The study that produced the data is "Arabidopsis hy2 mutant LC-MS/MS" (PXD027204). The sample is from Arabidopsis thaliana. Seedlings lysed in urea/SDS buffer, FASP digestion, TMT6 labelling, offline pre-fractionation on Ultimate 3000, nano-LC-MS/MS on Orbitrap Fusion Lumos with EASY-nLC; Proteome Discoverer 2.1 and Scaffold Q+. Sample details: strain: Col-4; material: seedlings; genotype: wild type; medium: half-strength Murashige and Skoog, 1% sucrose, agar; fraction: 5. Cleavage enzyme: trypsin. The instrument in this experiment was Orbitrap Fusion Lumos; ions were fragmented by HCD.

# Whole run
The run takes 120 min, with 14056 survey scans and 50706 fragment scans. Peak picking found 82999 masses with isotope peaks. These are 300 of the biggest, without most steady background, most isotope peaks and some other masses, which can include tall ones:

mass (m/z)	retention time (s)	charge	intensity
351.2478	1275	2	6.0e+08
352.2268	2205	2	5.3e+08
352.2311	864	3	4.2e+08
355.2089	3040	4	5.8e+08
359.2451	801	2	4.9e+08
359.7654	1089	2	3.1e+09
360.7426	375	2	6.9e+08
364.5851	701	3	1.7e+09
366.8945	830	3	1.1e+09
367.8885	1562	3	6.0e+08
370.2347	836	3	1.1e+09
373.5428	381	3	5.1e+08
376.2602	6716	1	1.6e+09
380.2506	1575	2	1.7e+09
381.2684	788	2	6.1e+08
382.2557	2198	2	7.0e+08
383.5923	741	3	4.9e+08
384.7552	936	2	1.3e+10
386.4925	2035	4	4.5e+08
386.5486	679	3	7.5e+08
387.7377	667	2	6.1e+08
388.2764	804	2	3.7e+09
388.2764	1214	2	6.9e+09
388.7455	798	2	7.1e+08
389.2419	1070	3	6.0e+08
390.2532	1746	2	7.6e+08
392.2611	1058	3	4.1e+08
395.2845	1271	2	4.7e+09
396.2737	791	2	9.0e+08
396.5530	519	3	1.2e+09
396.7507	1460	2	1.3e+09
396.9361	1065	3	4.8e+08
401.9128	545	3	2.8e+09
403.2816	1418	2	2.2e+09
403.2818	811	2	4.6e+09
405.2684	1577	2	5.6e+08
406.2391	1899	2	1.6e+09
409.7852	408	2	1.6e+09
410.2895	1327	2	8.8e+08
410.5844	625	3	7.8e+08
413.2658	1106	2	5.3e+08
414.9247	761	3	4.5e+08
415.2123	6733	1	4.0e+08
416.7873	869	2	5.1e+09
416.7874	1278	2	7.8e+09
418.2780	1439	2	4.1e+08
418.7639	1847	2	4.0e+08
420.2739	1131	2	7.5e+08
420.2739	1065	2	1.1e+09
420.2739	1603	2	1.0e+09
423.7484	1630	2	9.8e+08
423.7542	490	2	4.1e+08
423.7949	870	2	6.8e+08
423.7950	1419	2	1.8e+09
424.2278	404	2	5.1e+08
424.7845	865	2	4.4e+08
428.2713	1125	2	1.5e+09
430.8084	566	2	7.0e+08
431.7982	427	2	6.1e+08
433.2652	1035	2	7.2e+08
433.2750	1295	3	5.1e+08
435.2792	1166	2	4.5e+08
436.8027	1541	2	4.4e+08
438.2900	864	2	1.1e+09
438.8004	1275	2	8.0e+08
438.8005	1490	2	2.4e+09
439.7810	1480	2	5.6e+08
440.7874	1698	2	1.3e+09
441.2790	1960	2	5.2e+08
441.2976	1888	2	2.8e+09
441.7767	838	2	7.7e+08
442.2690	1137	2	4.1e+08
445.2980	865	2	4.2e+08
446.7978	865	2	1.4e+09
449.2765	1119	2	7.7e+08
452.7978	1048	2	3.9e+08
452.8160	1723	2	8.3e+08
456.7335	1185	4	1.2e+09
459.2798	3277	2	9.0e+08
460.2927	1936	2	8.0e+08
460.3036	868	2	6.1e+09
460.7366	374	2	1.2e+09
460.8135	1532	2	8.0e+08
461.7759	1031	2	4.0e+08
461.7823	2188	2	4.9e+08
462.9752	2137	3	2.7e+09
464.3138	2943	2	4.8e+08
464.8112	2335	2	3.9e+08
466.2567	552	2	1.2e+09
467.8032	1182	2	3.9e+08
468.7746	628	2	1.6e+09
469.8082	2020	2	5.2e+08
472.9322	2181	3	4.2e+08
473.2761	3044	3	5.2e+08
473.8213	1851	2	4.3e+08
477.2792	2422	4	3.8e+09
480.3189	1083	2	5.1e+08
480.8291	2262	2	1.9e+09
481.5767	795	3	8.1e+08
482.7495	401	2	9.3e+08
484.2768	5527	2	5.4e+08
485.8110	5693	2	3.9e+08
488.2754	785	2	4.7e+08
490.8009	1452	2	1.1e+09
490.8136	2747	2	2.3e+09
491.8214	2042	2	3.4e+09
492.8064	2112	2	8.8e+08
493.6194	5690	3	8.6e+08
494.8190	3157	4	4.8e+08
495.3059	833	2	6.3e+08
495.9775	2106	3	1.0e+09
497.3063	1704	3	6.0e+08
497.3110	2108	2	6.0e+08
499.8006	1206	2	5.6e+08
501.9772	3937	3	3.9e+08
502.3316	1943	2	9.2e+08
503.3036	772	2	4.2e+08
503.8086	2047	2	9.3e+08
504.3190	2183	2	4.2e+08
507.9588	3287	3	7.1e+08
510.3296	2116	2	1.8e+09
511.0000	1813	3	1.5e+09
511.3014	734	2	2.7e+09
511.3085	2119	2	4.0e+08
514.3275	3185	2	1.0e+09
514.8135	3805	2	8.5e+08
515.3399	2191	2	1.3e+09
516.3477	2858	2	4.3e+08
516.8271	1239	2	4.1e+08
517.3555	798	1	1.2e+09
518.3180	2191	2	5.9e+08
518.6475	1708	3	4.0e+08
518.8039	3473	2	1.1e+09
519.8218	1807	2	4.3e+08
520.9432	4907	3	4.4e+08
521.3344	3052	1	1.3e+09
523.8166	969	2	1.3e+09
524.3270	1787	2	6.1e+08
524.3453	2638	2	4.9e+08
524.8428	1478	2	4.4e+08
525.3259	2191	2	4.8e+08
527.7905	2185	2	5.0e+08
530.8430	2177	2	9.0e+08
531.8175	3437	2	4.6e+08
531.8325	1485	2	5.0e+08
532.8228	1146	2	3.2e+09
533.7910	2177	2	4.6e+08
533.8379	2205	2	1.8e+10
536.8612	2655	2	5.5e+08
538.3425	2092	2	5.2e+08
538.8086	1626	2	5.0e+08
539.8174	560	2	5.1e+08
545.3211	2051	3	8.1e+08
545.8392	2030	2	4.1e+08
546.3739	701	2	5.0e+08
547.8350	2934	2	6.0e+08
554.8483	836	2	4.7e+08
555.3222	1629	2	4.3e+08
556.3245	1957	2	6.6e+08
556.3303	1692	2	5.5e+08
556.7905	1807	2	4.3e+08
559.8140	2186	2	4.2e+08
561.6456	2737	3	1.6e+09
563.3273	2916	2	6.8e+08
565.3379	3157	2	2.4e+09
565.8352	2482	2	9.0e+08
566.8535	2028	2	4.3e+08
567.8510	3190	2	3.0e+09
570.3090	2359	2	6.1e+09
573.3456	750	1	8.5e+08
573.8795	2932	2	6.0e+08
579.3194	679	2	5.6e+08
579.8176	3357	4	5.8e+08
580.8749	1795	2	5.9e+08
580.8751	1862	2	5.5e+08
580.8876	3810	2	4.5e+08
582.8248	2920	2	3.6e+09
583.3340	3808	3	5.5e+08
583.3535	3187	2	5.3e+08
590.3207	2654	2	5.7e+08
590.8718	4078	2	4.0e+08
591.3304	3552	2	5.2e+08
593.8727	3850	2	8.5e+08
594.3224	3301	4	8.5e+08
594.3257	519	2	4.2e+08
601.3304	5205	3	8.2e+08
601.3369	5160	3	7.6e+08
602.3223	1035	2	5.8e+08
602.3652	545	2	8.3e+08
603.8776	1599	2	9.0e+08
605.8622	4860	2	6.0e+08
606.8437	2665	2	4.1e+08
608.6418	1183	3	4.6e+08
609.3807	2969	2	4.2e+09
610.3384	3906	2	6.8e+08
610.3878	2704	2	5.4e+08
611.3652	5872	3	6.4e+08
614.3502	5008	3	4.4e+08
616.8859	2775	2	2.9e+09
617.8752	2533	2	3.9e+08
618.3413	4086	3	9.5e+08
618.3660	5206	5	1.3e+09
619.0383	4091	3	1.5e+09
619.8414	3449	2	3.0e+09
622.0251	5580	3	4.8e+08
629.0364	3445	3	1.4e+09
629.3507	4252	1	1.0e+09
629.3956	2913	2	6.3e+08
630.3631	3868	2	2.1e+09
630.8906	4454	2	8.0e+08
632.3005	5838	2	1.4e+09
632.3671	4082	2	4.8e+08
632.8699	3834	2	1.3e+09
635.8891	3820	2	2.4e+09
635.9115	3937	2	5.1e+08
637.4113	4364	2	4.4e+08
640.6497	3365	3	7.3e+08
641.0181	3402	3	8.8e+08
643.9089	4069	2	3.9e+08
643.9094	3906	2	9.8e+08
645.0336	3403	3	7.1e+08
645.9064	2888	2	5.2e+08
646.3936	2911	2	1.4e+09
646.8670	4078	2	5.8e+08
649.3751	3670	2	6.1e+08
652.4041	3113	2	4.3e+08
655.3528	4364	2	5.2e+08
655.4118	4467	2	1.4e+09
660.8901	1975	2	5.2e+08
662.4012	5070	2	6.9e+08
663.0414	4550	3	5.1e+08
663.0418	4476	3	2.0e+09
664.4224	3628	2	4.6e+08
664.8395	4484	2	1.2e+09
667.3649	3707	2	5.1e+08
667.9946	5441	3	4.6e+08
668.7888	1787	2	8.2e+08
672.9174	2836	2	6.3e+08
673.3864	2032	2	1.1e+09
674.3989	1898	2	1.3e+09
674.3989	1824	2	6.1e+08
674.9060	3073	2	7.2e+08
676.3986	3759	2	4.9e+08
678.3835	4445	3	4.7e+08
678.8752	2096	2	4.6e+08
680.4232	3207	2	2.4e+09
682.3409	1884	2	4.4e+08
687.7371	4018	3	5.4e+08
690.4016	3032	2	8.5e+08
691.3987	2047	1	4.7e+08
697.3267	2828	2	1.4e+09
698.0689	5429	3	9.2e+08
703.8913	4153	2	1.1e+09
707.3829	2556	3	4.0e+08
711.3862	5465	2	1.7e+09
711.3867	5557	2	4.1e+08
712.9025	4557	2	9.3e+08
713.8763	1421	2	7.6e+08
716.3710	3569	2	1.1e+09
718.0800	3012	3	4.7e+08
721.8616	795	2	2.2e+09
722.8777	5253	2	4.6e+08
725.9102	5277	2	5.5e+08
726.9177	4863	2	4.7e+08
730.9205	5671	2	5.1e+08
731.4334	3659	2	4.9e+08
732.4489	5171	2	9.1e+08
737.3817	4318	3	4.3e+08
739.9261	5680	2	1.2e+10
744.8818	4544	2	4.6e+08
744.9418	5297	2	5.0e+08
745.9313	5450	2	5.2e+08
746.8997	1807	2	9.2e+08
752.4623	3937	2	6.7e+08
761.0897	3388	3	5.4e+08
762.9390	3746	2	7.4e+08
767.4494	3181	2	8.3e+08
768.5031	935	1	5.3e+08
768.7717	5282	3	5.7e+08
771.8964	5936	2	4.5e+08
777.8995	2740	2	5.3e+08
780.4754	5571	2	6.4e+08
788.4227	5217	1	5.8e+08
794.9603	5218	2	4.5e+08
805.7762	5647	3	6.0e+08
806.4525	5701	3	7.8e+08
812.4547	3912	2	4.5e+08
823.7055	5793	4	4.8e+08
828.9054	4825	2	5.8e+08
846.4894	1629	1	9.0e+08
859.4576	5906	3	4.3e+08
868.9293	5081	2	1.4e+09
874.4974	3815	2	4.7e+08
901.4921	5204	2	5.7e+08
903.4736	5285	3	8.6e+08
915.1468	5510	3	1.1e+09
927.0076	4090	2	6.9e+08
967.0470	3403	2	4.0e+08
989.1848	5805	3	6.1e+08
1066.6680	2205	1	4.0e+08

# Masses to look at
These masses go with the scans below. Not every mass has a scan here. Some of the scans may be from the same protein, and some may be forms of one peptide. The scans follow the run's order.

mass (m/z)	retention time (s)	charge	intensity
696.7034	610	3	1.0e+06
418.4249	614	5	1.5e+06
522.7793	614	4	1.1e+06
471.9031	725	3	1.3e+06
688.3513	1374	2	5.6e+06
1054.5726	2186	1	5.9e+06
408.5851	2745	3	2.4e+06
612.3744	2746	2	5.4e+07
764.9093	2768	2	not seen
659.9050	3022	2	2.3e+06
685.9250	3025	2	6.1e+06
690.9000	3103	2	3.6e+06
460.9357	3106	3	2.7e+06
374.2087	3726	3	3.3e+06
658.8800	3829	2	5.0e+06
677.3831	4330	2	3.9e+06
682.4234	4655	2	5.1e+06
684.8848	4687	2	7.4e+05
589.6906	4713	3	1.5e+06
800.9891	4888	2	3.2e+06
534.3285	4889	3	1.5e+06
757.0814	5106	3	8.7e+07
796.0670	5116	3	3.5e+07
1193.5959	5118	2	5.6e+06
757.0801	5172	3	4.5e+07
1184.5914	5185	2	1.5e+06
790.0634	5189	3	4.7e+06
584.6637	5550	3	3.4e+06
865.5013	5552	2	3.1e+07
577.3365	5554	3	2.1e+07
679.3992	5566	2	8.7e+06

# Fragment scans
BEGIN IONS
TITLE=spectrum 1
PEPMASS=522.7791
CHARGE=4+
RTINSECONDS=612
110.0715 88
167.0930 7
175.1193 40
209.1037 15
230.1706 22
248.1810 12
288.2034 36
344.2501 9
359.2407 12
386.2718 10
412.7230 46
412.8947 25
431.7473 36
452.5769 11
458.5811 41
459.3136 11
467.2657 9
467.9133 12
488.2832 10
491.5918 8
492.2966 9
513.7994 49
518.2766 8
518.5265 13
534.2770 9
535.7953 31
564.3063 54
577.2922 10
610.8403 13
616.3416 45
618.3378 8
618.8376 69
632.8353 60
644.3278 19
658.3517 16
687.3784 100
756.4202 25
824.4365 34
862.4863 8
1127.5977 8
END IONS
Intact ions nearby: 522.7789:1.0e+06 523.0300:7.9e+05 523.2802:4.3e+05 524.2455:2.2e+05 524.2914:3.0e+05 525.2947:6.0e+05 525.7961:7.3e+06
Sequence: [TMT6plex]-C[Carbamidomethyl]K[TMT6plex]DAHGHHAQEALR
Estimated probability: 99%
From: Large ribosomal subunit protein uL16y (RPL10B, Q08770) (or a close relative)
Peak identities:
110.0715 → immonium H
175.1193 → y1
209.1037 → internal-AH
230.1706 → intact tag
288.2034 → y2
359.2407 → y3
412.7230 → y7++
431.7473 → b3++
467.2657 → b4++
467.9133 → b8+++
488.2832 → y4
491.5918 → b9+++
518.2766 → precursor-H2O++++
518.5265 → precursor-NH3++++
534.2770 → b10+++
535.7953 → b5++
564.3063 → b6++
577.2922 → b11+++
616.3416 → y5
632.8353 → b7++
687.3784 → y6
824.4365 → y7
862.4863 → b3
1127.5977 → b6

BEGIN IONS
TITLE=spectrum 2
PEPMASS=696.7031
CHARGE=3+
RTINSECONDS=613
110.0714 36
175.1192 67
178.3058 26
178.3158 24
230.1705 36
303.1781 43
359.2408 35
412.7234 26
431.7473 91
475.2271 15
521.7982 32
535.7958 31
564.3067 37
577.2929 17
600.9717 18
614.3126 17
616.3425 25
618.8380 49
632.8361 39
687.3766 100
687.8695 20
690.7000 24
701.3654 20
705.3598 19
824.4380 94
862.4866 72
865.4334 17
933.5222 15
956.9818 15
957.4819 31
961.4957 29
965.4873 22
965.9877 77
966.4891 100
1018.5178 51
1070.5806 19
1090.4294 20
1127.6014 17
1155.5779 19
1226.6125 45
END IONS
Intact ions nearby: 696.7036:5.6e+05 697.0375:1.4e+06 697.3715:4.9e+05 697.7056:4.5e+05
The same neutral mass as scan 1, in a different charge state and at about the same time. Recurring here: that scan's b6++, b7++, y1, y3, y5, y6, y7 and y7++.
Sequence: [TMT6plex]-C[Carbamidomethyl]K[TMT6plex]DAHGHHAQEALR
Estimated probability: 99%
From: Large ribosomal subunit protein uL16y (RPL10B, Q08770) (or a close relative)
Peak identities:
110.0714 → immonium H
175.1192 → y1
230.1705 → intact tag
359.2408 → y3
412.7234 → y7++
431.7473 → b3++
535.7958 → b5++
564.3067 → b6++
616.3425 → y5
632.8361 → b7++
687.3766 → y6
690.7000 → precursor-H2O+++
701.3654 → b8++
824.4380 → y7
862.4866 → b3
865.4334 → b11++
933.5222 → b4
961.4957 → y8
1018.5178 → y9
1070.5806 → b5
1127.6014 → b6
1155.5779 → y10
1226.6125 → y11

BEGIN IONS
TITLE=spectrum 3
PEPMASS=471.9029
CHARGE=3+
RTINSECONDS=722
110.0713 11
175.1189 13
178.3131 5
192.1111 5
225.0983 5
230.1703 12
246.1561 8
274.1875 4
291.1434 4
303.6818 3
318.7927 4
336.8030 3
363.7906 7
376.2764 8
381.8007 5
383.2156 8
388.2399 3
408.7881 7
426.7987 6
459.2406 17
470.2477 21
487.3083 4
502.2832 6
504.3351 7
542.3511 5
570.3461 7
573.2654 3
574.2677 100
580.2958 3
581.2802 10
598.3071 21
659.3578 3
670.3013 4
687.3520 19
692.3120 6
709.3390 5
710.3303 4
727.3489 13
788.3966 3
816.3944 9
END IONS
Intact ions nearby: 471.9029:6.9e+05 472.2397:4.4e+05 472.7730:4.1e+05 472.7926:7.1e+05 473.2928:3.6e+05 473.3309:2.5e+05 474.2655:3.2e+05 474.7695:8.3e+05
Sequence: [TMT6plex]-GGDDLEQSHAR
Estimated probability: 99%
From: MACPF domain-containing protein CAD1 (CAD1, Q9C7N2)
Peak identities:
110.0713 → immonium H
175.1189 → y1
192.1111 → y3++
225.0983 → internal-SH
230.1703 → intact tag
246.1561 → y2
291.1434 → y5-NH3++
383.2156 → y3
459.2406 → b3
470.2477 → y4
574.2677 → b4
580.2958 → y5-H2O
581.2802 → y5-NH3
598.3071 → y5
659.3578 → a5
687.3520 → b5
709.3390 → y6-H2O
727.3489 → y6
788.3966 → a6
816.3944 → b6

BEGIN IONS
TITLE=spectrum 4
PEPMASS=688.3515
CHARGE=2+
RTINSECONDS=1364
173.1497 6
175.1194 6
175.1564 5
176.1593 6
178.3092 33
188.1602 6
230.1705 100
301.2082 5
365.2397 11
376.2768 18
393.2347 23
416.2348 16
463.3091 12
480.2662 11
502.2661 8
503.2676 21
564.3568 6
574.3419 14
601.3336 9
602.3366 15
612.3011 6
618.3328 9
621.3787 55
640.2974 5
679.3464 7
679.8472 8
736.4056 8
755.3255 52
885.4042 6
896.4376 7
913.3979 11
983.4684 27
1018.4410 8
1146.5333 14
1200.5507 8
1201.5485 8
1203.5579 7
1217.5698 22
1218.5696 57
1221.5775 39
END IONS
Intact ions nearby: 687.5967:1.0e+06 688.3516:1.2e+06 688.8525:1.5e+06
Sequence: [TMT6plex]-YSC[Carbamidomethyl]DGTSK[TMT6plex]
Estimated probability: 99%
From: Non-specific lipid transfer protein GPI-anchored 28 (LTPG28, Q1G3I0)
Peak identities:
230.1705 → intact tag
365.2397 → a1
376.2768 → y1
393.2347 → b1
463.3091 → y2
480.2662 → b2
564.3568 → y3
612.3011 → a3
621.3787 → y4
640.2974 → b3
679.3464 → precursor-H2O++
679.8472 → precursor-H2O++ iso1
736.4056 → y5
755.3255 → b4
885.4042 → a6
896.4376 → y6
913.3979 → b6
983.4684 → y7

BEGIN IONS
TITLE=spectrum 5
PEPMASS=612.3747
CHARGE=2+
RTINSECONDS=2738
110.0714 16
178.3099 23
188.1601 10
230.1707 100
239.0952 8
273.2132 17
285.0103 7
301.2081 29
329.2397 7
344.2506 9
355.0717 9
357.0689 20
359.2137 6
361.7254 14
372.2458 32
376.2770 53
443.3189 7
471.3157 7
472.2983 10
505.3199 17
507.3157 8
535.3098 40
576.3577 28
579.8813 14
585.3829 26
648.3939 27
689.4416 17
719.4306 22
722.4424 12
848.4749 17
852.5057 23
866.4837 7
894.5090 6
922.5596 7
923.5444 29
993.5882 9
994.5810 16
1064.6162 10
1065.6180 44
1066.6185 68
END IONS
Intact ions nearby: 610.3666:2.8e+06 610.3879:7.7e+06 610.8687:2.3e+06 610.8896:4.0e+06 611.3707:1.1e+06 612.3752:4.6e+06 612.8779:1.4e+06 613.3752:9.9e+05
Sequence: [TMT6plex]-AAYLAEK[TMT6plex]
Estimated probability: 99%
From: Thioredoxin-like protein AAED1, chloroplastic (At2g37240, Q9ZUU2) (or a close relative)
Peak identities:
230.1707 → intact tag
273.2132 → a1
301.2081 → b1
344.2506 → a2
372.2458 → b2
376.2770 → y1
505.3199 → y2
507.3157 → a3
535.3098 → b3
576.3577 → y3
648.3939 → b4
689.4416 → y4
719.4306 → b5
848.4749 → b6
852.5057 → y5
923.5444 → y6

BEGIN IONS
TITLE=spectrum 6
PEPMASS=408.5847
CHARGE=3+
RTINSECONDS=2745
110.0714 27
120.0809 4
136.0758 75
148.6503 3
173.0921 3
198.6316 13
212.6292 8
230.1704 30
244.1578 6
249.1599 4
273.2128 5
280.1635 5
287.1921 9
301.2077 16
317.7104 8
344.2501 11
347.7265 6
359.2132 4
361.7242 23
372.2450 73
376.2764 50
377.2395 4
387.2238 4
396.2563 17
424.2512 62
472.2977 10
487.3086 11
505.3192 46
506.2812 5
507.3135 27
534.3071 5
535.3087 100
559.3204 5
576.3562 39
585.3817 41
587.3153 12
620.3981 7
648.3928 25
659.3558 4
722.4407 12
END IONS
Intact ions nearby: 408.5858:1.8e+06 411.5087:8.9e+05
Same neutral mass as scan 5, in a different charge state and at about the same time. Recurring here: that scan's b1, b2, b3, b4, y1, y2 and y3.
Sequence: [TMT6plex]-AAYLAEK[TMT6plex]
Estimated probability: 99%
From: Thioredoxin-like protein AAED1, chloroplastic (At2g37240, Q9ZUU2) (or a close relative)
Peak identities:
136.0758 → immonium Y
230.1704 → intact tag
244.1578 → y2-H2O++
273.2128 → a1
301.2077 → b1
344.2501 → a2
372.2450 → b2
376.2764 → y1
487.3086 → y2-H2O
505.3192 → y2
507.3135 → a3
535.3087 → b3
576.3562 → y3
620.3981 → a4
648.3928 → b4

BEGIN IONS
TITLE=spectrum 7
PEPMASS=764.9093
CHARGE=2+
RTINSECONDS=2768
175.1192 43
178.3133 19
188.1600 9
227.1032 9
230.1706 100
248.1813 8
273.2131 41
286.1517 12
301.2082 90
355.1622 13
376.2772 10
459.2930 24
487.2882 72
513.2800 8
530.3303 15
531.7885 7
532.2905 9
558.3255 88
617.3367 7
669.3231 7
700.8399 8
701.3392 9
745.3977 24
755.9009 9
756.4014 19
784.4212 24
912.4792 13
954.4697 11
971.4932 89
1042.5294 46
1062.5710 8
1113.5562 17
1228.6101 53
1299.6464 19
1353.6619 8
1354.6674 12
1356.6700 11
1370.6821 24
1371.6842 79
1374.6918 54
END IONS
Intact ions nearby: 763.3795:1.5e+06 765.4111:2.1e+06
Sequence: [TMT6plex]-AWAPEQSNLQR
Estimated probability: 99%
From: MACPF domain-containing protein CAD1 (CAD1, Q9C7N2)
Peak identities:
175.1192 → y1
227.1032 → internal-PE
230.1706 → intact tag
273.2131 → a1
286.1517 → y2-NH3
301.2082 → b1
355.1622 → internal-PEQ
459.2930 → a2
487.2882 → b2
513.2800 → y4-NH3
530.3303 → a3
558.3255 → b3
617.3367 → y5
669.3231 → internal-PEQSNL
745.3977 → y6
755.9009 → precursor-H2O++
756.4014 → precursor-NH3++
784.4212 → b5
912.4792 → b6
954.4697 → y8-NH3
971.4932 → y8
1042.5294 → y9
1113.5562 → b8
1228.6101 → y10

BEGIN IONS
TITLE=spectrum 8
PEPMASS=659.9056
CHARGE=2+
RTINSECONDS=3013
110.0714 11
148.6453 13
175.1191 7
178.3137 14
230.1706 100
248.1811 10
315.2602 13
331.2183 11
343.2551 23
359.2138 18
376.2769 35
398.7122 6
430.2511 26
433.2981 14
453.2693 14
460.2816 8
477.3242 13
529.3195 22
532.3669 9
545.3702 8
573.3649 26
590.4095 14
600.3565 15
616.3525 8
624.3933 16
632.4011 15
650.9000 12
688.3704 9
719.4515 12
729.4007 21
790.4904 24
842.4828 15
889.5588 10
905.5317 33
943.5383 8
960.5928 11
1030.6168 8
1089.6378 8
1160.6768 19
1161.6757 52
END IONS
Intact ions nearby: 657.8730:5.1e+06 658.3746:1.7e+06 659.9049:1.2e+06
Sequence: [TMT6plex]-EAVAELTK[TMT6plex]
Estimated probability: 99%
From: Protein MOR1 (MOR1, Q94FN2)
Peak identities:
230.1706 → intact tag
331.2183 → a1
359.2138 → b1
376.2769 → y1
430.2511 → b2
477.3242 → y2
529.3195 → b3
590.4095 → y3
600.3565 → b4
650.9000 → precursor-H2O++
719.4515 → y4
729.4007 → b5
790.4904 → y5
842.4828 → b6
889.5588 → y6
943.5383 → b7
960.5928 → y7

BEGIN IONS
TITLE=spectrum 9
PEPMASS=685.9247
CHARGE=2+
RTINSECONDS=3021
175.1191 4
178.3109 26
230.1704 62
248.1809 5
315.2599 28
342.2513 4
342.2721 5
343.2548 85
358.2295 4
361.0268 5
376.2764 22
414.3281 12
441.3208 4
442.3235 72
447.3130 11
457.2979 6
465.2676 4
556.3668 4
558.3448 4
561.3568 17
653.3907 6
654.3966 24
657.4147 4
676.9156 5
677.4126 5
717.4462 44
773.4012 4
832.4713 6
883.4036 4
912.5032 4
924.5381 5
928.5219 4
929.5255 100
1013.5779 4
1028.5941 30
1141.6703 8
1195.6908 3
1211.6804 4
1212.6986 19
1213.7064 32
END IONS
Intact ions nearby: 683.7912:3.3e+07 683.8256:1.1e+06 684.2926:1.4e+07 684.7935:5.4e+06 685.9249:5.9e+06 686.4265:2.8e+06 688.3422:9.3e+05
Sequence: [TMT6plex]-IVPDGVNAK[TMT6plex]
Estimated probability: 99%
From: Large ribosomal subunit protein uL16y (RPL10B, Q08770) (or a close relative)
Peak identities:
230.1704 → intact tag
315.2599 → a1
343.2548 → b1
376.2764 → y1
414.3281 → a2
442.3235 → b2
447.3130 → y2
465.2676 → y7++
561.3568 → y3
654.3966 → b4
676.9156 → precursor-H2O++
677.4126 → precursor-NH3++
717.4462 → y5
832.4713 → y6
912.5032 → y7-NH3
924.5381 → b7
929.5255 → y7
1028.5941 → y8

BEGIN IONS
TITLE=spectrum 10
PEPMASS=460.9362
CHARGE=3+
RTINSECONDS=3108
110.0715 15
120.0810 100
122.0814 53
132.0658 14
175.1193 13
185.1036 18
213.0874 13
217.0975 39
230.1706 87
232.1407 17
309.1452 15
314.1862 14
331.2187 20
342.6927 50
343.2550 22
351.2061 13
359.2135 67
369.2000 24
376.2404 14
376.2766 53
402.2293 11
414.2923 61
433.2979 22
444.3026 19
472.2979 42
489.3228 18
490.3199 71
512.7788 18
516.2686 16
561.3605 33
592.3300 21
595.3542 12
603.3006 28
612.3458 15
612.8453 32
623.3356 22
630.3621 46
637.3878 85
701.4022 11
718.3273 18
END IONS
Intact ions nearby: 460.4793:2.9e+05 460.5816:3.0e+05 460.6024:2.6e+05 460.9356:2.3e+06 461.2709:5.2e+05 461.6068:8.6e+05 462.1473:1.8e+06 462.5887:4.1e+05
Sequence: [TMT6plex]-TFGGIDGAGK[TMT6plex]
Estimated probability: 98%
From: DUF676 domain-containing protein (At1g29120, A0A384LQC8)
Peak identities:
120.0810 → immonium F
230.1706 → intact tag
331.2187 → b1
376.2766 → y1
433.2979 → y2
561.3605 → y4
592.3300 → b4

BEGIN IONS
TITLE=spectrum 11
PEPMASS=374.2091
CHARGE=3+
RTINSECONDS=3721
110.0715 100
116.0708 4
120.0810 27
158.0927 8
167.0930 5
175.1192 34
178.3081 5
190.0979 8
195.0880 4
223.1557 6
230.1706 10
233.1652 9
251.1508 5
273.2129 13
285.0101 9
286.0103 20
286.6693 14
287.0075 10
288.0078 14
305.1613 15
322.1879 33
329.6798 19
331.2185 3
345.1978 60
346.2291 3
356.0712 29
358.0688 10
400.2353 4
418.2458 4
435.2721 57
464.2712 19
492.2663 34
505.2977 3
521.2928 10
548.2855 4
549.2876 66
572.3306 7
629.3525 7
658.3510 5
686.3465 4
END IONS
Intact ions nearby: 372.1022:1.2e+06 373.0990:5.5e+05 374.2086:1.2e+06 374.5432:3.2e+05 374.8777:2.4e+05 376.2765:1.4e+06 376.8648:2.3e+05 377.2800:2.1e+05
Sequence: [TMT6plex]-DFGHLFR
Estimated probability: 99%
From: Protein MOR1 (MOR1, Q94FN2)
Peak identities:
110.0715 → immonium H
120.0810 → immonium F
158.0927 → y1-NH3
167.0930 → internal-GH-CO
175.1192 → y1
195.0880 → internal-GH
223.1557 → internal-HL-CO
230.1706 → intact tag
251.1508 → internal-HL
286.6693 → y4++
305.1613 → y2-NH3
322.1879 → y2
345.1978 → b1
418.2458 → y3-NH3
435.2721 → y3
464.2712 → a2
492.2663 → b2
521.2928 → a3
549.2876 → b3
572.3306 → y4
629.3525 → y5
658.3510 → a4
686.3465 → b4

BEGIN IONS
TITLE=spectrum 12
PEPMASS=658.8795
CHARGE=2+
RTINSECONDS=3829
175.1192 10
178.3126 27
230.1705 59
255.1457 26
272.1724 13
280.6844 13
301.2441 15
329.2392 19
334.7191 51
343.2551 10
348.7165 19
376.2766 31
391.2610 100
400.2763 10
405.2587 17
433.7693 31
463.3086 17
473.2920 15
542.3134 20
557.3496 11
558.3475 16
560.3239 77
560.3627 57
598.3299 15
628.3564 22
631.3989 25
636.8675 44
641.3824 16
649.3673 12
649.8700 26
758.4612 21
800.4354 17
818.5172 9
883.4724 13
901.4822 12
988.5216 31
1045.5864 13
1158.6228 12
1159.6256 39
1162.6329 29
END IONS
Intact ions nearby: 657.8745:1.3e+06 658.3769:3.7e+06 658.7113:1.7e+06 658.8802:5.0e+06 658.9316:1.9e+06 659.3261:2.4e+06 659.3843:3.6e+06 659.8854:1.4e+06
Sequence: [TMT6plex]-VTQLSWTPR
Estimated probability: 99%
From: Probable prolyl 4-hydroxylase 7 (P4H7, Q8L970)
Peak identities:
175.1192 → y1
230.1705 → intact tag
255.1457 → y2-NH3
272.1724 → y2
301.2441 → a1
329.2392 → b1
558.3475 → b3
649.8700 → precursor-H2O++
758.4612 → b5
988.5216 → y8
1045.5864 → b7

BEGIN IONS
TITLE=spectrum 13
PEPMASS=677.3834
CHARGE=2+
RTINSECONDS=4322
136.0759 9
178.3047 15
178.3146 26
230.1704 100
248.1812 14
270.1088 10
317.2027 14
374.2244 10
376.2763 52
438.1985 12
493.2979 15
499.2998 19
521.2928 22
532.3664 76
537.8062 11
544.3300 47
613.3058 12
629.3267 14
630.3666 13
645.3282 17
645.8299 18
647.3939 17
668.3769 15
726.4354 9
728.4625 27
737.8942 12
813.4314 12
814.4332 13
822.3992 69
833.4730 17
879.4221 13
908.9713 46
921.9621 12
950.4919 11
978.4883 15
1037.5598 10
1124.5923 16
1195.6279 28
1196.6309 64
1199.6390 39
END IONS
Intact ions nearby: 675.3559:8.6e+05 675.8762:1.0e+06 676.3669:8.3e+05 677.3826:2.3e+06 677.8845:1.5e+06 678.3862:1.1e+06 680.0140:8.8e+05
Sequence: [TMT6plex]-SGFWDGVK[TMT6plex]
Estimated probability: 99%
From: Protein MOR1 (MOR1, Q94FN2)
Peak identities:
230.1704 → intact tag
317.2027 → b1
374.2244 → b2
376.2763 → y1
493.2979 → a3
521.2928 → b3
532.3664 → y3
630.3666 → y4-NH3
647.3939 → y4
668.3769 → precursor-H2O++
822.3992 → b5
833.4730 → y5
879.4221 → b6
950.4919 → a7
978.4883 → b7
1037.5598 → y7

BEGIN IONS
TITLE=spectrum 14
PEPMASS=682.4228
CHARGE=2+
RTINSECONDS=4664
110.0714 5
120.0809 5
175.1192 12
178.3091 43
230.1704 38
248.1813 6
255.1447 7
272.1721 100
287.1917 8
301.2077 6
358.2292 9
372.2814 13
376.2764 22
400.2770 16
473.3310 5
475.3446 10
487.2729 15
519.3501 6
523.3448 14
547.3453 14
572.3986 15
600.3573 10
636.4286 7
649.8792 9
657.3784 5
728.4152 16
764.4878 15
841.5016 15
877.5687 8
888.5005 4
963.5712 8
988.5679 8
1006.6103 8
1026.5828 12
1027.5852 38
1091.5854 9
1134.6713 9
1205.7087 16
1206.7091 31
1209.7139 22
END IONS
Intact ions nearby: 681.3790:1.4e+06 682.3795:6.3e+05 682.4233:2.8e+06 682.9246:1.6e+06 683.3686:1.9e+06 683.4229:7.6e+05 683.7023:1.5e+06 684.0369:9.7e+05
Sequence: [TMT6plex]-QELGAIFK[TMT6plex]
Estimated probability: 99%
From: Protein MOR1 (MOR1, Q94FN2)
Peak identities:
120.0809 → immonium F
230.1704 → intact tag
358.2292 → b1
376.2764 → y1
487.2729 → b2
523.3448 → y2
600.3573 → b3
636.4286 → y3
657.3784 → b4
728.4152 → b5
764.4878 → y5
841.5016 → b6
877.5687 → y6
988.5679 → b7
1006.6103 → y7

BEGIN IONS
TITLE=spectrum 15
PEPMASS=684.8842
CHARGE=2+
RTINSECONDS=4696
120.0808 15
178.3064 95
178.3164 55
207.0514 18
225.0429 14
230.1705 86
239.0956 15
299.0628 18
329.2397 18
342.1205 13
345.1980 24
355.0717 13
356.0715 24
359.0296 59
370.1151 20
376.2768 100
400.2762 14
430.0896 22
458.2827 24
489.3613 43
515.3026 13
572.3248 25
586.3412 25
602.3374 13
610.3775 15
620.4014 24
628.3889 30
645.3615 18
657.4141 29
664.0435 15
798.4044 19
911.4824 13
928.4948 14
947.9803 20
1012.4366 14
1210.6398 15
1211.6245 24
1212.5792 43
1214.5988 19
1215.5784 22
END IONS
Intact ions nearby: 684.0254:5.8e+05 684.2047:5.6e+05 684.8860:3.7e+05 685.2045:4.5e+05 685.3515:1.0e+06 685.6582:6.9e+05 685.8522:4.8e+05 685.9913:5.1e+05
Sequence: [TMT6plex]-DLIDFC[Carbamidomethyl]K[TMT6plex]
Estimated probability: 95%
From: Protein MOR1 (MOR1, Q94FN2)
Peak identities:
120.0808 → immonium F
230.1705 → intact tag
345.1980 → b1
376.2768 → y1
458.2827 → b2
798.4044 → y4
911.4824 → y5

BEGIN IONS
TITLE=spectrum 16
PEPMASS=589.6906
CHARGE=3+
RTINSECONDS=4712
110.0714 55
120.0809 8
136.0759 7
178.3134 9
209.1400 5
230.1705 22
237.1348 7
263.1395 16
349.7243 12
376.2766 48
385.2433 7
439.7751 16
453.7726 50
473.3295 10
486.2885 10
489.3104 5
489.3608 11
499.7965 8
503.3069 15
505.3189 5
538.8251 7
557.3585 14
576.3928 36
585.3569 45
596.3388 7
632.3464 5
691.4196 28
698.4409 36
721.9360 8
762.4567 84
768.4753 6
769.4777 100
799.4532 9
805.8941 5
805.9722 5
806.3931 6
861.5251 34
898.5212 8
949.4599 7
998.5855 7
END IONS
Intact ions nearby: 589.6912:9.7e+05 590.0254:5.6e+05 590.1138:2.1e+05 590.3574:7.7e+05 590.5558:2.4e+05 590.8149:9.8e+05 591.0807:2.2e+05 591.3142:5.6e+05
Sequence: [TMT6plex]-AGAGVIAHVADSIK[TMT6plex]
Estimated probability: 99%
From: DUF676 domain-containing protein (At1g29120, A0A384LQC8)
Peak identities:
110.0714 → immonium H
209.1400 → internal-HV-CO
230.1705 → intact tag
237.1348 → internal-HV
376.2766 → y1
453.7726 → b8++
486.2885 → b4
489.3608 → y2
499.7965 → y7++
503.3069 → b9++
538.8251 → b10++
557.3585 → a5
576.3928 → y3
585.3569 → b5
596.3388 → b11++
691.4196 → y4
698.4409 → b6
762.4567 → y5
769.4777 → b7
861.5251 → y6
998.5855 → y7

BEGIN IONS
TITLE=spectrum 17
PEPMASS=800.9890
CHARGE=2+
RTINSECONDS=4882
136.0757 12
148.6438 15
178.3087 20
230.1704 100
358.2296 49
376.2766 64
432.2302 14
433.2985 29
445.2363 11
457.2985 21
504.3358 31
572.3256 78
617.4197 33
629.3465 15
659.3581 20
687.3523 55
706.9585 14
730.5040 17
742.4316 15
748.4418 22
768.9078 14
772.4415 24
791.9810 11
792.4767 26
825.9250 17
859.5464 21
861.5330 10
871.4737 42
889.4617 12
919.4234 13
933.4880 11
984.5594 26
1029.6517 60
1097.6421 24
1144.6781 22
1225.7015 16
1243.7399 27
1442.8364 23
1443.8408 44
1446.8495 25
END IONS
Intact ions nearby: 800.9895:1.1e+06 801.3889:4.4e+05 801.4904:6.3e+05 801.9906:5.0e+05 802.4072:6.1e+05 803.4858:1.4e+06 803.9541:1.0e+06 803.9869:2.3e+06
Sequence: [TMT6plex]-QVDGLEILQK[TMT6plex]
Estimated probability: 99%
From: Protein MOR1 (MOR1, Q94FN2)
Peak identities:
230.1704 → intact tag
358.2296 → b1
376.2766 → y1
457.2985 → b2
504.3358 → y2
572.3256 → b3
617.4197 → y3
629.3465 → b4
730.5040 → y4
742.4316 → b5
791.9810 → precursor-H2O++
792.4767 → precursor-NH3++
859.5464 → y5
871.4737 → b6
984.5594 → b7
1029.6517 → y7
1097.6421 → b8
1144.6781 → y8
1225.7015 → b9
1243.7399 → y9

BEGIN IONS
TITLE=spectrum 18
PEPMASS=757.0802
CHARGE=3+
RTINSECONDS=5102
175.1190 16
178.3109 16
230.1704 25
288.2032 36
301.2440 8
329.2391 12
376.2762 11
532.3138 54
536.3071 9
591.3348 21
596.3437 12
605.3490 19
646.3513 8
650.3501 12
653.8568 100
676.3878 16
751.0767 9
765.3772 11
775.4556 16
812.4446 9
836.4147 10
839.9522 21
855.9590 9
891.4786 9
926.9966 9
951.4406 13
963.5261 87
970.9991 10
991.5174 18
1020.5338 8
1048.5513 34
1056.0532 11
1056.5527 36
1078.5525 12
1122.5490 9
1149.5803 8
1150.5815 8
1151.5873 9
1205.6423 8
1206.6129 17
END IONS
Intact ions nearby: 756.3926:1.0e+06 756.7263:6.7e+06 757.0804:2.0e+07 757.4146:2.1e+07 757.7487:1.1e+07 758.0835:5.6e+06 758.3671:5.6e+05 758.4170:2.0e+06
Sequence: [TMT6plex]-VFDK[TMT6plex]DQN[Deamidated]GFISAAELR
Estimated probability: 99%
From: Calmodulin-1 (CAM1, P0DH95) (or a close relative)
Peak identities:
175.1190 → y1
230.1704 → intact tag
288.2032 → y2
301.2440 → a1
329.2391 → b1
532.3138 → b5++
591.3348 → b3
596.3437 → b6++
646.3513 → y6
653.8568 → b7++
751.0767 → precursor-H2O+++
812.4446 → b10++
839.9522 → y13++
855.9590 → b11++
891.4786 → b12++
926.9966 → b13++
963.5261 → y9
970.9991 → y15++
991.5174 → b14++
1078.5525 → y10
1206.6129 → y11

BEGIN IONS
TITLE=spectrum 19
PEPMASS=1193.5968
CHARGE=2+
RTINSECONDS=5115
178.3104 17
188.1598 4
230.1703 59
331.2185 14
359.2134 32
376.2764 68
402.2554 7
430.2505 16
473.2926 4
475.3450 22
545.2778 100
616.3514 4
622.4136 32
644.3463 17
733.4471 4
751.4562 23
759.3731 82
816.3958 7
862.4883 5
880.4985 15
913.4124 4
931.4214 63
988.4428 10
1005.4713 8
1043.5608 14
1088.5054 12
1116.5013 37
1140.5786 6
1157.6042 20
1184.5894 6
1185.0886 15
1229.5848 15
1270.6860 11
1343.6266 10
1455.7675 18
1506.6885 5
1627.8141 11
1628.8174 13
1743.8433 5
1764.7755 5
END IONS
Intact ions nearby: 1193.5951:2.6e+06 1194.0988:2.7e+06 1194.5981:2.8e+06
Sequence: [TMT6plex]-EADVDGDGQINYEEFVK[TMT6plex]
Estimated probability: 99%
From: Calmodulin-1 (CAM1, P0DH95) (or a close relative)
Peak identities:
230.1703 → intact tag
331.2185 → a1
359.2134 → b1
376.2764 → y1
402.2554 → a2
430.2505 → b2
475.3450 → y2
545.2778 → b3
616.3514 → a4
622.4136 → y3
644.3463 → b4
733.4471 → y4-H2O
751.4562 → y4
759.3731 → b5
816.3958 → b6
862.4883 → y5-H2O
880.4985 → y5
913.4124 → b7-H2O
931.4214 → b7
988.4428 → b8
1043.5608 → y6
1088.5054 → a9
1116.5013 → b9
1140.5786 → y7-NH3
1157.6042 → y7
1184.5894 → precursor-H2O++
1185.0886 → precursor-NH3++
1229.5848 → b10
1270.6860 → y8
1343.6266 → b11
1455.7675 → y10
1506.6885 → b12
1627.8141 → y12
1628.8174 → y12 iso1
1764.7755 → b14

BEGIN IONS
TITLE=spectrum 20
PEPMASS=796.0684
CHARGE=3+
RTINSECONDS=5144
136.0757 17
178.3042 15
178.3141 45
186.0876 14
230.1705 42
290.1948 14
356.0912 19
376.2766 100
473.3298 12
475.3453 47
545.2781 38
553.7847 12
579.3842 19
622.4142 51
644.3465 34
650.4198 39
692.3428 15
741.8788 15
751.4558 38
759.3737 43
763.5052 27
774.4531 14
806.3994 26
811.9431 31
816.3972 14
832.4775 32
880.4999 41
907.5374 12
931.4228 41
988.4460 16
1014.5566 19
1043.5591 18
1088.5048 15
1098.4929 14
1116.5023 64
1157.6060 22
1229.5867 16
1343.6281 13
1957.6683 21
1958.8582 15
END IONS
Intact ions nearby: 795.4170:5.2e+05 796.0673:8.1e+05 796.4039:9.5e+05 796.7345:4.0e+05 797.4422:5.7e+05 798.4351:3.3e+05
Same neutral mass as scan 19, at another charge and at about the same time. Recurring here: that scan's b11, y1, y2, y3, y4, y5, y6 and y7.
Sequence: [TMT6plex]-EADVDGDGQINYEEFVK[TMT6plex]
Estimated probability: 99%
From: Calmodulin-1 (CAM1, P0DH95) (or a close relative)
Peak identities:
136.0757 → immonium Y
186.0876 → internal-GQ
230.1705 → intact tag
376.2766 → y1
475.3453 → y2
545.2781 → b3
622.4142 → y3
644.3465 → b4
751.4558 → y4
759.3737 → b5
816.3972 → b6
880.4999 → y5
931.4228 → b7
988.4460 → b8
1043.5591 → y6
1088.5048 → a9
1098.4929 → b9-H2O
1116.5023 → b9
1157.6060 → y7
1229.5867 → b10
1343.6281 → b11

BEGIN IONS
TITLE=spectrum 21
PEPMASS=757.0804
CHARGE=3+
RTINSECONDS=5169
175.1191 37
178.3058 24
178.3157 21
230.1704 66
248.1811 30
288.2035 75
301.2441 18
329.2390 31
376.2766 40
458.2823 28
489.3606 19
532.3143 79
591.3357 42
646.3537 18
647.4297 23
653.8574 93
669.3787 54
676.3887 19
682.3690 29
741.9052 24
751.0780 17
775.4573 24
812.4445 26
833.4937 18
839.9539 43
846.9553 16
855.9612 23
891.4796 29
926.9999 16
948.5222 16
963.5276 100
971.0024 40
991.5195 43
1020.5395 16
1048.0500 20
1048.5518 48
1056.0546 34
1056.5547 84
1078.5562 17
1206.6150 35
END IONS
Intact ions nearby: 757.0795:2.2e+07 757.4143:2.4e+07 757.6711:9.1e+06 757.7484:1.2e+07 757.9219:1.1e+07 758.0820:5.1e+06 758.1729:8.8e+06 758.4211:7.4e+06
Same precursor as scan 18. The peaks in common include that scan's y1, y2, y6, y9, y10, y11, y13++ and y15++.
Sequence: [TMT6plex]-VFDK[TMT6plex]DQN[Deamidated]GFISAAELR
Estimated probability: 99%
From: Calmodulin-1 (CAM1, P0DH95) (or a close relative)
Peak identities:
175.1191 → y1
230.1704 → intact tag
288.2035 → y2
301.2441 → a1
329.2390 → b1
532.3143 → b5++
591.3357 → b3
646.3537 → y6
653.8574 → b7++
682.3690 → b8++
751.0780 → precursor-H2O+++
812.4445 → b10++
839.9539 → y13++
846.9553 → b11-H2O++
855.9612 → b11++
891.4796 → b12++
926.9999 → b13++
963.5276 → y9
971.0024 → y15++
991.5195 → b14++
1078.5562 → y10
1206.6150 → y11

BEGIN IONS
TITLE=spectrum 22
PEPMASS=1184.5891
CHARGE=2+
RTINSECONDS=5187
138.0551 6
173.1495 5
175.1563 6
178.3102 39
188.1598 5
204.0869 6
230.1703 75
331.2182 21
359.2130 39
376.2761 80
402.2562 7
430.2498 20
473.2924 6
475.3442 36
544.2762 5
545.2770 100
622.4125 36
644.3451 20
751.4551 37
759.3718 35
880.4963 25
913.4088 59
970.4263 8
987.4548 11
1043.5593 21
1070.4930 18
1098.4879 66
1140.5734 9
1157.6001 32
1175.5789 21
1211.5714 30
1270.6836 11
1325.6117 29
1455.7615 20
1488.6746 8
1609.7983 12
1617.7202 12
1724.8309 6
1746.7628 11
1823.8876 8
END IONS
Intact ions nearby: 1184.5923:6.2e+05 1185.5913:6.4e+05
Compared with scan 19, this peptide measures about 18.02 Da lighter. Recurring here: scan 19's y2, y3, y4, y5, y6, y7, y8 and y10. Moved by the same mass: that scan's b7 to 913.4088, b8 to 970.4263, b9 to 1098.4879, b10 to 1211.5714, b11 to 1325.6117.
Sequence: [TMT6plex]-EADVDGD[Dehydrated]GQINYEEFVK[TMT6plex]
Estimated probability: 90%
From: Calmodulin-1 (CAM1, P0DH95) (or a close relative)
Peak identities:
230.1703 → intact tag
331.2182 → a1
359.2130 → b1
376.2761 → y1
402.2562 → a2
430.2498 → b2
475.3442 → y2
545.2770 → b3
622.4125 → y3
644.3451 → b4
751.4551 → y4
759.3718 → b5
880.4963 → y5
913.4088 → b7
970.4263 → b8
1043.5593 → y6
1070.4930 → a9
1098.4879 → b9
1140.5734 → y7-NH3
1157.6001 → y7
1175.5789 → precursor-H2O++
1211.5714 → b10
1270.6836 → y8
1325.6117 → b11
1455.7615 → y10
1488.6746 → b12
1609.7983 → y12
1617.7202 → b13
1724.8309 → y13
1746.7628 → b14
1823.8876 → y14

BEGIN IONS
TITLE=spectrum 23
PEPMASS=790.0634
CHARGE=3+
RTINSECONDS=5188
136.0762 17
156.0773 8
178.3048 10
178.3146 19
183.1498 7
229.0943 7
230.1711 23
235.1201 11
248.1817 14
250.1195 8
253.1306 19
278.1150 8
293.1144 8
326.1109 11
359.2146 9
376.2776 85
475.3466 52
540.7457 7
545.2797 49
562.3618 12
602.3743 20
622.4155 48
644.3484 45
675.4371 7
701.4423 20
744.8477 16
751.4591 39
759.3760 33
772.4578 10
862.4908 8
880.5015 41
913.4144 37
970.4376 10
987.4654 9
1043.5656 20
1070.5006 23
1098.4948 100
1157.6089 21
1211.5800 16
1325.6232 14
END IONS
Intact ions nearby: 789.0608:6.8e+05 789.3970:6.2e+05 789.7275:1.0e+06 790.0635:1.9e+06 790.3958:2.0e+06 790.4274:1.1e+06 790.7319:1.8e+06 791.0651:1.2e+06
Same neutral mass as scan 22, in a different charge state and at about the same time. Recurring here: that scan's b11, y1, y2, y3, y4, y5, y6 and y7.
Sequence: [TMT6plex]-EADVDGD[Dehydrated]GQINYEEFVK[TMT6plex]
Estimated probability: 85%
From: Calmodulin-1 (CAM1, P0DH95) (or a close relative)
Peak identities:
136.0762 → immonium Y
230.1711 → intact tag
250.1195 → internal-NY-CO
278.1150 → internal-NY
293.1144 → internal-YE
359.2146 → b1
376.2776 → y1
475.3466 → y2
545.2797 → b3
622.4155 → y3
644.3484 → b4
751.4591 → y4
759.3760 → b5
862.4908 → y5-H2O
880.5015 → y5
913.4144 → b7
970.4376 → b8
1043.5656 → y6
1070.5006 → a9
1098.4948 → b9
1157.6089 → y7
1211.5800 → b10
1325.6232 → b11

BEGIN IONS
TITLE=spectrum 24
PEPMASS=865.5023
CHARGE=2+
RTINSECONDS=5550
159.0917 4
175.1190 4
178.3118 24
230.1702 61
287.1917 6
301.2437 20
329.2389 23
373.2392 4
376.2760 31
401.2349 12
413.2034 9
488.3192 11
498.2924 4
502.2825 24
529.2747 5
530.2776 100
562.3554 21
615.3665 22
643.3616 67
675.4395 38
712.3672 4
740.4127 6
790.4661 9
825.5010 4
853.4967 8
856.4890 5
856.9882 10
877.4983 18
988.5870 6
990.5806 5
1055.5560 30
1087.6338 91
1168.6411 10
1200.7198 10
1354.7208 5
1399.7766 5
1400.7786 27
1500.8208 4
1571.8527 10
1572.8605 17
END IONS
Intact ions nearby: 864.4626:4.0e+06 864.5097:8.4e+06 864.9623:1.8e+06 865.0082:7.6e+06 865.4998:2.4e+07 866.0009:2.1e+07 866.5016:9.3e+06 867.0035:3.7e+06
Sequence: [TMT6plex]-GNEIPISDLWK[TMT6plex]
Estimated probability: 99%
From: Thioredoxin-like protein AAED1, chloroplastic (At2g37240, Q9ZUU2)
Peak identities:
159.0917 → immonium W
230.1702 → intact tag
287.1917 → b1
373.2392 → a2
376.2760 → y1
401.2349 → b2
413.2034 → internal-PISD
502.2825 → a3
530.2776 → b3
562.3554 → y2
615.3665 → a4
643.3616 → b4
675.4395 → y3
712.3672 → internal-PISDLW
740.4127 → b5
790.4661 → y4
825.5010 → a6
853.4967 → b6
856.4890 → precursor-H2O++
856.9882 → precursor-NH3++
877.4983 → y5
990.5806 → y6
1055.5560 → b8
1087.6338 → y7
1168.6411 → b9
1200.7198 → y8
1354.7208 → b10

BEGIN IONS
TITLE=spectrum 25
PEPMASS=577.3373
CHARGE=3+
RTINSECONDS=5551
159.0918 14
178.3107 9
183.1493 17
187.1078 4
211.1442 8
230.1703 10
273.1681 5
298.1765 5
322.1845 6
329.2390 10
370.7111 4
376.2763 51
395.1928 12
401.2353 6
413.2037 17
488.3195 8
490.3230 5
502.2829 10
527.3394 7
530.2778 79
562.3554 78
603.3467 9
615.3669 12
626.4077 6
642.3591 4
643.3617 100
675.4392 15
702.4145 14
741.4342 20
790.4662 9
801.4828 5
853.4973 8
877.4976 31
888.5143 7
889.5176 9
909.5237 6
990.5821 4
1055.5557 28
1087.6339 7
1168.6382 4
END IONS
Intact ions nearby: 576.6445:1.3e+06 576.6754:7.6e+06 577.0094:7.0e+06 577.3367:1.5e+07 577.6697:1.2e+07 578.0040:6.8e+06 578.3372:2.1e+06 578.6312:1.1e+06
The same neutral mass as scan 24, in a different charge state and at about the same time. The peaks in common include scan 24's b9, y1, y2, y3, y4, y5, y6 and y7.
Sequence: [TMT6plex]-GNEIPISDLWK[TMT6plex]
Estimated probability: 99%
From: Thioredoxin-like protein AAED1, chloroplastic (At2g37240, Q9ZUU2)
Peak identities:
159.0918 → immonium W
183.1493 → internal-IP-CO
211.1442 → internal-IP
230.1703 → intact tag
273.1681 → y2-NH3++
298.1765 → internal-PIS
376.2763 → y1
401.2353 → b2
413.2037 → internal-PISD
502.2829 → a3
530.2778 → b3
562.3554 → y2
615.3669 → a4
643.3617 → b4
675.4392 → y3
790.4662 → y4
853.4973 → b6
877.4976 → y5
990.5821 → y6
1055.5557 → b8
1087.6339 → y7
1168.6382 → b9
Looks chimeric with: [TMT6plex]-VPTVDVSVVDLTVR (3+), giving y4 488.3195, b3 527.3394, y5 603.3467, b4 626.4077, y6 702.4145, b5 741.4342, y7 801.4828, y8 888.5143

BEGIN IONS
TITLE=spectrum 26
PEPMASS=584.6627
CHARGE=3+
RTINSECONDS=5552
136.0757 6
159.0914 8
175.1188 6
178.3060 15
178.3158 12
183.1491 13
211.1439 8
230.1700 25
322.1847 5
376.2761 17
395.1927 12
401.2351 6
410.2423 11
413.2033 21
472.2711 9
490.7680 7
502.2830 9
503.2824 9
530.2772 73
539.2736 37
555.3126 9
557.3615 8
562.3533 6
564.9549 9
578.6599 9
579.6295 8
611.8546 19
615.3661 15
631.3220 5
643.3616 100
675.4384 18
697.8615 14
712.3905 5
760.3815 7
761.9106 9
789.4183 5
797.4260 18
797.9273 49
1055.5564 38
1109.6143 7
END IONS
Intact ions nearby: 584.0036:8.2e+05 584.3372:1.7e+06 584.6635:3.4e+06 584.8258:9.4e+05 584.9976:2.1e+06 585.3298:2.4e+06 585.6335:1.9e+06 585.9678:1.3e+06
Against scan 25, the neutral mass is about 21.98 Da heavier. Recurring here: that scan's b2, b3, b4, y1, y2 and y3. Shifted by that mass: that scan's y7 to 1109.6143.
Sequence: [TMT6plex]-GNEIPISDLWK[TMT6plex] with a sodium ion in place of a proton (+21.982 Da); the site is not settled
Estimated probability: 90%
From: Thioredoxin-like protein AAED1, chloroplastic (At2g37240, Q9ZUU2)
Peak identities:
159.0914 → immonium W
183.1491 → internal-IP-CO
211.1439 → internal-IP
230.1700 → intact tag
376.2761 → y1
401.2351 → b2
502.2830 → a3
530.2772 → b3
555.3126 → y7++
562.3533 → y2
578.6599 → precursor-H2O+++
611.8546 → y8++
615.3661 → a4
643.3616 → b4
675.4384 → y3
1109.6143 → y7

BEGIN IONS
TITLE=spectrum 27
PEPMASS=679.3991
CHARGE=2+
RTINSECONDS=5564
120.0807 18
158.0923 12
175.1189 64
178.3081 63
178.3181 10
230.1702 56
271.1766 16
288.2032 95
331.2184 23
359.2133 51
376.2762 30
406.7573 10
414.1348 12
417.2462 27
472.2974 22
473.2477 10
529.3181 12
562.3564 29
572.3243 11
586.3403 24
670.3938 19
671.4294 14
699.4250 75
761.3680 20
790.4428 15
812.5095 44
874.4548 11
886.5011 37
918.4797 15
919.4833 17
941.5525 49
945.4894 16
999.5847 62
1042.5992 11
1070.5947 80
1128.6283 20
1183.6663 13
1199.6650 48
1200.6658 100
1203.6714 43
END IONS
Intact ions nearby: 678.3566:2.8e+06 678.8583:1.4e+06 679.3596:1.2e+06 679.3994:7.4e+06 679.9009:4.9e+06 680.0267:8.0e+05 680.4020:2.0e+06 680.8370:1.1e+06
Sequence: [TMT6plex]-ELGGLIEELR
Estimated probability: 99%
From: hypothetical protein (AT9943_LOCUS15853, A0A7G2F515)
Peak identities:
158.0923 → y1-NH3
175.1189 → y1
230.1702 → intact tag
271.1766 → y2-NH3
288.2032 → y2
331.2184 → a1
359.2133 → b1
417.2462 → y3
472.2974 → b2
529.3181 → b3
586.3403 → b4
670.3938 → precursor-H2O++
671.4294 → a5
699.4250 → b5
812.5095 → b6
886.5011 → y8
941.5525 → b7
999.5847 → y9
1042.5992 → a8
1070.5947 → b8

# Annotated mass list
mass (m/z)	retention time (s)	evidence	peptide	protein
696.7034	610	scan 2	[TMT6plex]-C[Carbamidomethyl]K[TMT6plex]DAHGHHAQEALR	RPL10B (or a close relative)
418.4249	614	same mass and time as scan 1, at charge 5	[TMT6plex]-C[Carbamidomethyl]K[TMT6plex]DAHGHHAQEALR	RPL10B (or a close relative)
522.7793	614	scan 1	[TMT6plex]-C[Carbamidomethyl]K[TMT6plex]DAHGHHAQEALR	RPL10B (or a close relative)
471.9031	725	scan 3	[TMT6plex]-GGDDLEQSHAR	CAD1
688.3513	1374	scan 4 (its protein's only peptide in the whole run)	[TMT6plex]-YSC[Carbamidomethyl]DGTSK[TMT6plex]	LTPG28 (rests on one peptide)
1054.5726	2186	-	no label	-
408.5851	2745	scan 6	[TMT6plex]-AAYLAEK[TMT6plex]	At2g37240 (or a close relative)
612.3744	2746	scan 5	[TMT6plex]-AAYLAEK[TMT6plex]	At2g37240 (or a close relative)
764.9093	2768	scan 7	[TMT6plex]-AWAPEQSNLQR	CAD1
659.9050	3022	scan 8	[TMT6plex]-EAVAELTK[TMT6plex]	MOR1
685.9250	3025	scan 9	[TMT6plex]-IVPDGVNAK[TMT6plex]	RPL10B (or a close relative)
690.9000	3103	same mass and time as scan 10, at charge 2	[TMT6plex]-TFGGIDGAGK[TMT6plex]	DUF676 domain-containing protein (A0A384LQC8)
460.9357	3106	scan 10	[TMT6plex]-TFGGIDGAGK[TMT6plex]	DUF676 domain-containing protein (A0A384LQC8)
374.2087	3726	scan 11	[TMT6plex]-DFGHLFR	MOR1
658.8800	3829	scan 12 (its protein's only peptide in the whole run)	[TMT6plex]-VTQLSWTPR	P4H7 (rests on one peptide)
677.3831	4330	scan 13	[TMT6plex]-SGFWDGVK[TMT6plex]	MOR1
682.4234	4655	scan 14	[TMT6plex]-QELGAIFK[TMT6plex]	MOR1
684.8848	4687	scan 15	[TMT6plex]-DLIDFC[Carbamidomethyl]K[TMT6plex]	MOR1
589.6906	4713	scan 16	[TMT6plex]-AGAGVIAHVADSIK[TMT6plex]	DUF676 domain-containing protein (A0A384LQC8)
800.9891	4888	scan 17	[TMT6plex]-QVDGLEILQK[TMT6plex]	MOR1
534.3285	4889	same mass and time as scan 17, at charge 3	[TMT6plex]-QVDGLEILQK[TMT6plex]	MOR1
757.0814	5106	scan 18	[TMT6plex]-VFDK[TMT6plex]DQN[Deamidated]GFISAAELR	CAM1 (or a close relative)
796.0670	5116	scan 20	[TMT6plex]-EADVDGDGQINYEEFVK[TMT6plex]	CAM1 (or a close relative)
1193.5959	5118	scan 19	[TMT6plex]-EADVDGDGQINYEEFVK[TMT6plex]	CAM1 (or a close relative)
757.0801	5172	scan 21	[TMT6plex]-VFDK[TMT6plex]DQN[Deamidated]GFISAAELR	CAM1 (or a close relative)
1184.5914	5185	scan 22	[TMT6plex]-EADVDGD[Dehydrated]GQINYEEFVK[TMT6plex]	CAM1 (or a close relative)
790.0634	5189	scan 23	[TMT6plex]-EADVDGD[Dehydrated]GQINYEEFVK[TMT6plex]	CAM1 (or a close relative)
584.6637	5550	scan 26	[TMT6plex]-GNEIPISDLWK[TMT6plex] with a sodium ion in place of a proton (+21.982 Da) (unlocalised)	At2g37240
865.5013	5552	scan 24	[TMT6plex]-GNEIPISDLWK[TMT6plex]	At2g37240
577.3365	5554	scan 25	[TMT6plex]-GNEIPISDLWK[TMT6plex]	At2g37240
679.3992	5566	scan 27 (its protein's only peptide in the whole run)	[TMT6plex]-ELGGLIEELR	hypothetical protein (A0A7G2F515) (rests on one peptide)

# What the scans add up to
- Scans 1, 2 and 9: 2 peptides of Large ribosomal subunit protein uL16y (RPL10B, Q08770). These scans cover residues 140-153 and 190-198 of its 221 residues. Each could also come from a close relative.
- Scans 3 and 7: 2 peptides of MACPF domain-containing protein CAD1 (CAD1, Q9C7N2). These scans cover residues 251-261 and 321-331 of its 561 residues.
- Scans 5, 6, 24, 25 and 26: 2 peptides of Thioredoxin-like protein AAED1, chloroplastic (At2g37240, Q9ZUU2). These scans cover residues 81-91 and 112-118 of its 248 residues. 1 of the peptides could also come from a close relative.
- Scans 8, 11, 13, 14, 15 and 17: 6 peptides of Protein MOR1 (MOR1, Q94FN2). These scans cover residues 53-59, 289-296, 305-312, 759-765, 1188-1197 and 1777-1784 of its 1978 residues.
- Scans 10 and 16: 2 peptides of DUF676 domain-containing protein (At1g29120, A0A384LQC8). These scans cover residues 146-155 and 431-444 of its 456 residues.
- Scans 18, 19, 20, 21, 22 and 23: 2 peptides of Calmodulin-1 (CAM1, P0DH95). These scans cover residues 92-107 and 128-144 of its 149 residues. Each could also come from a close relative.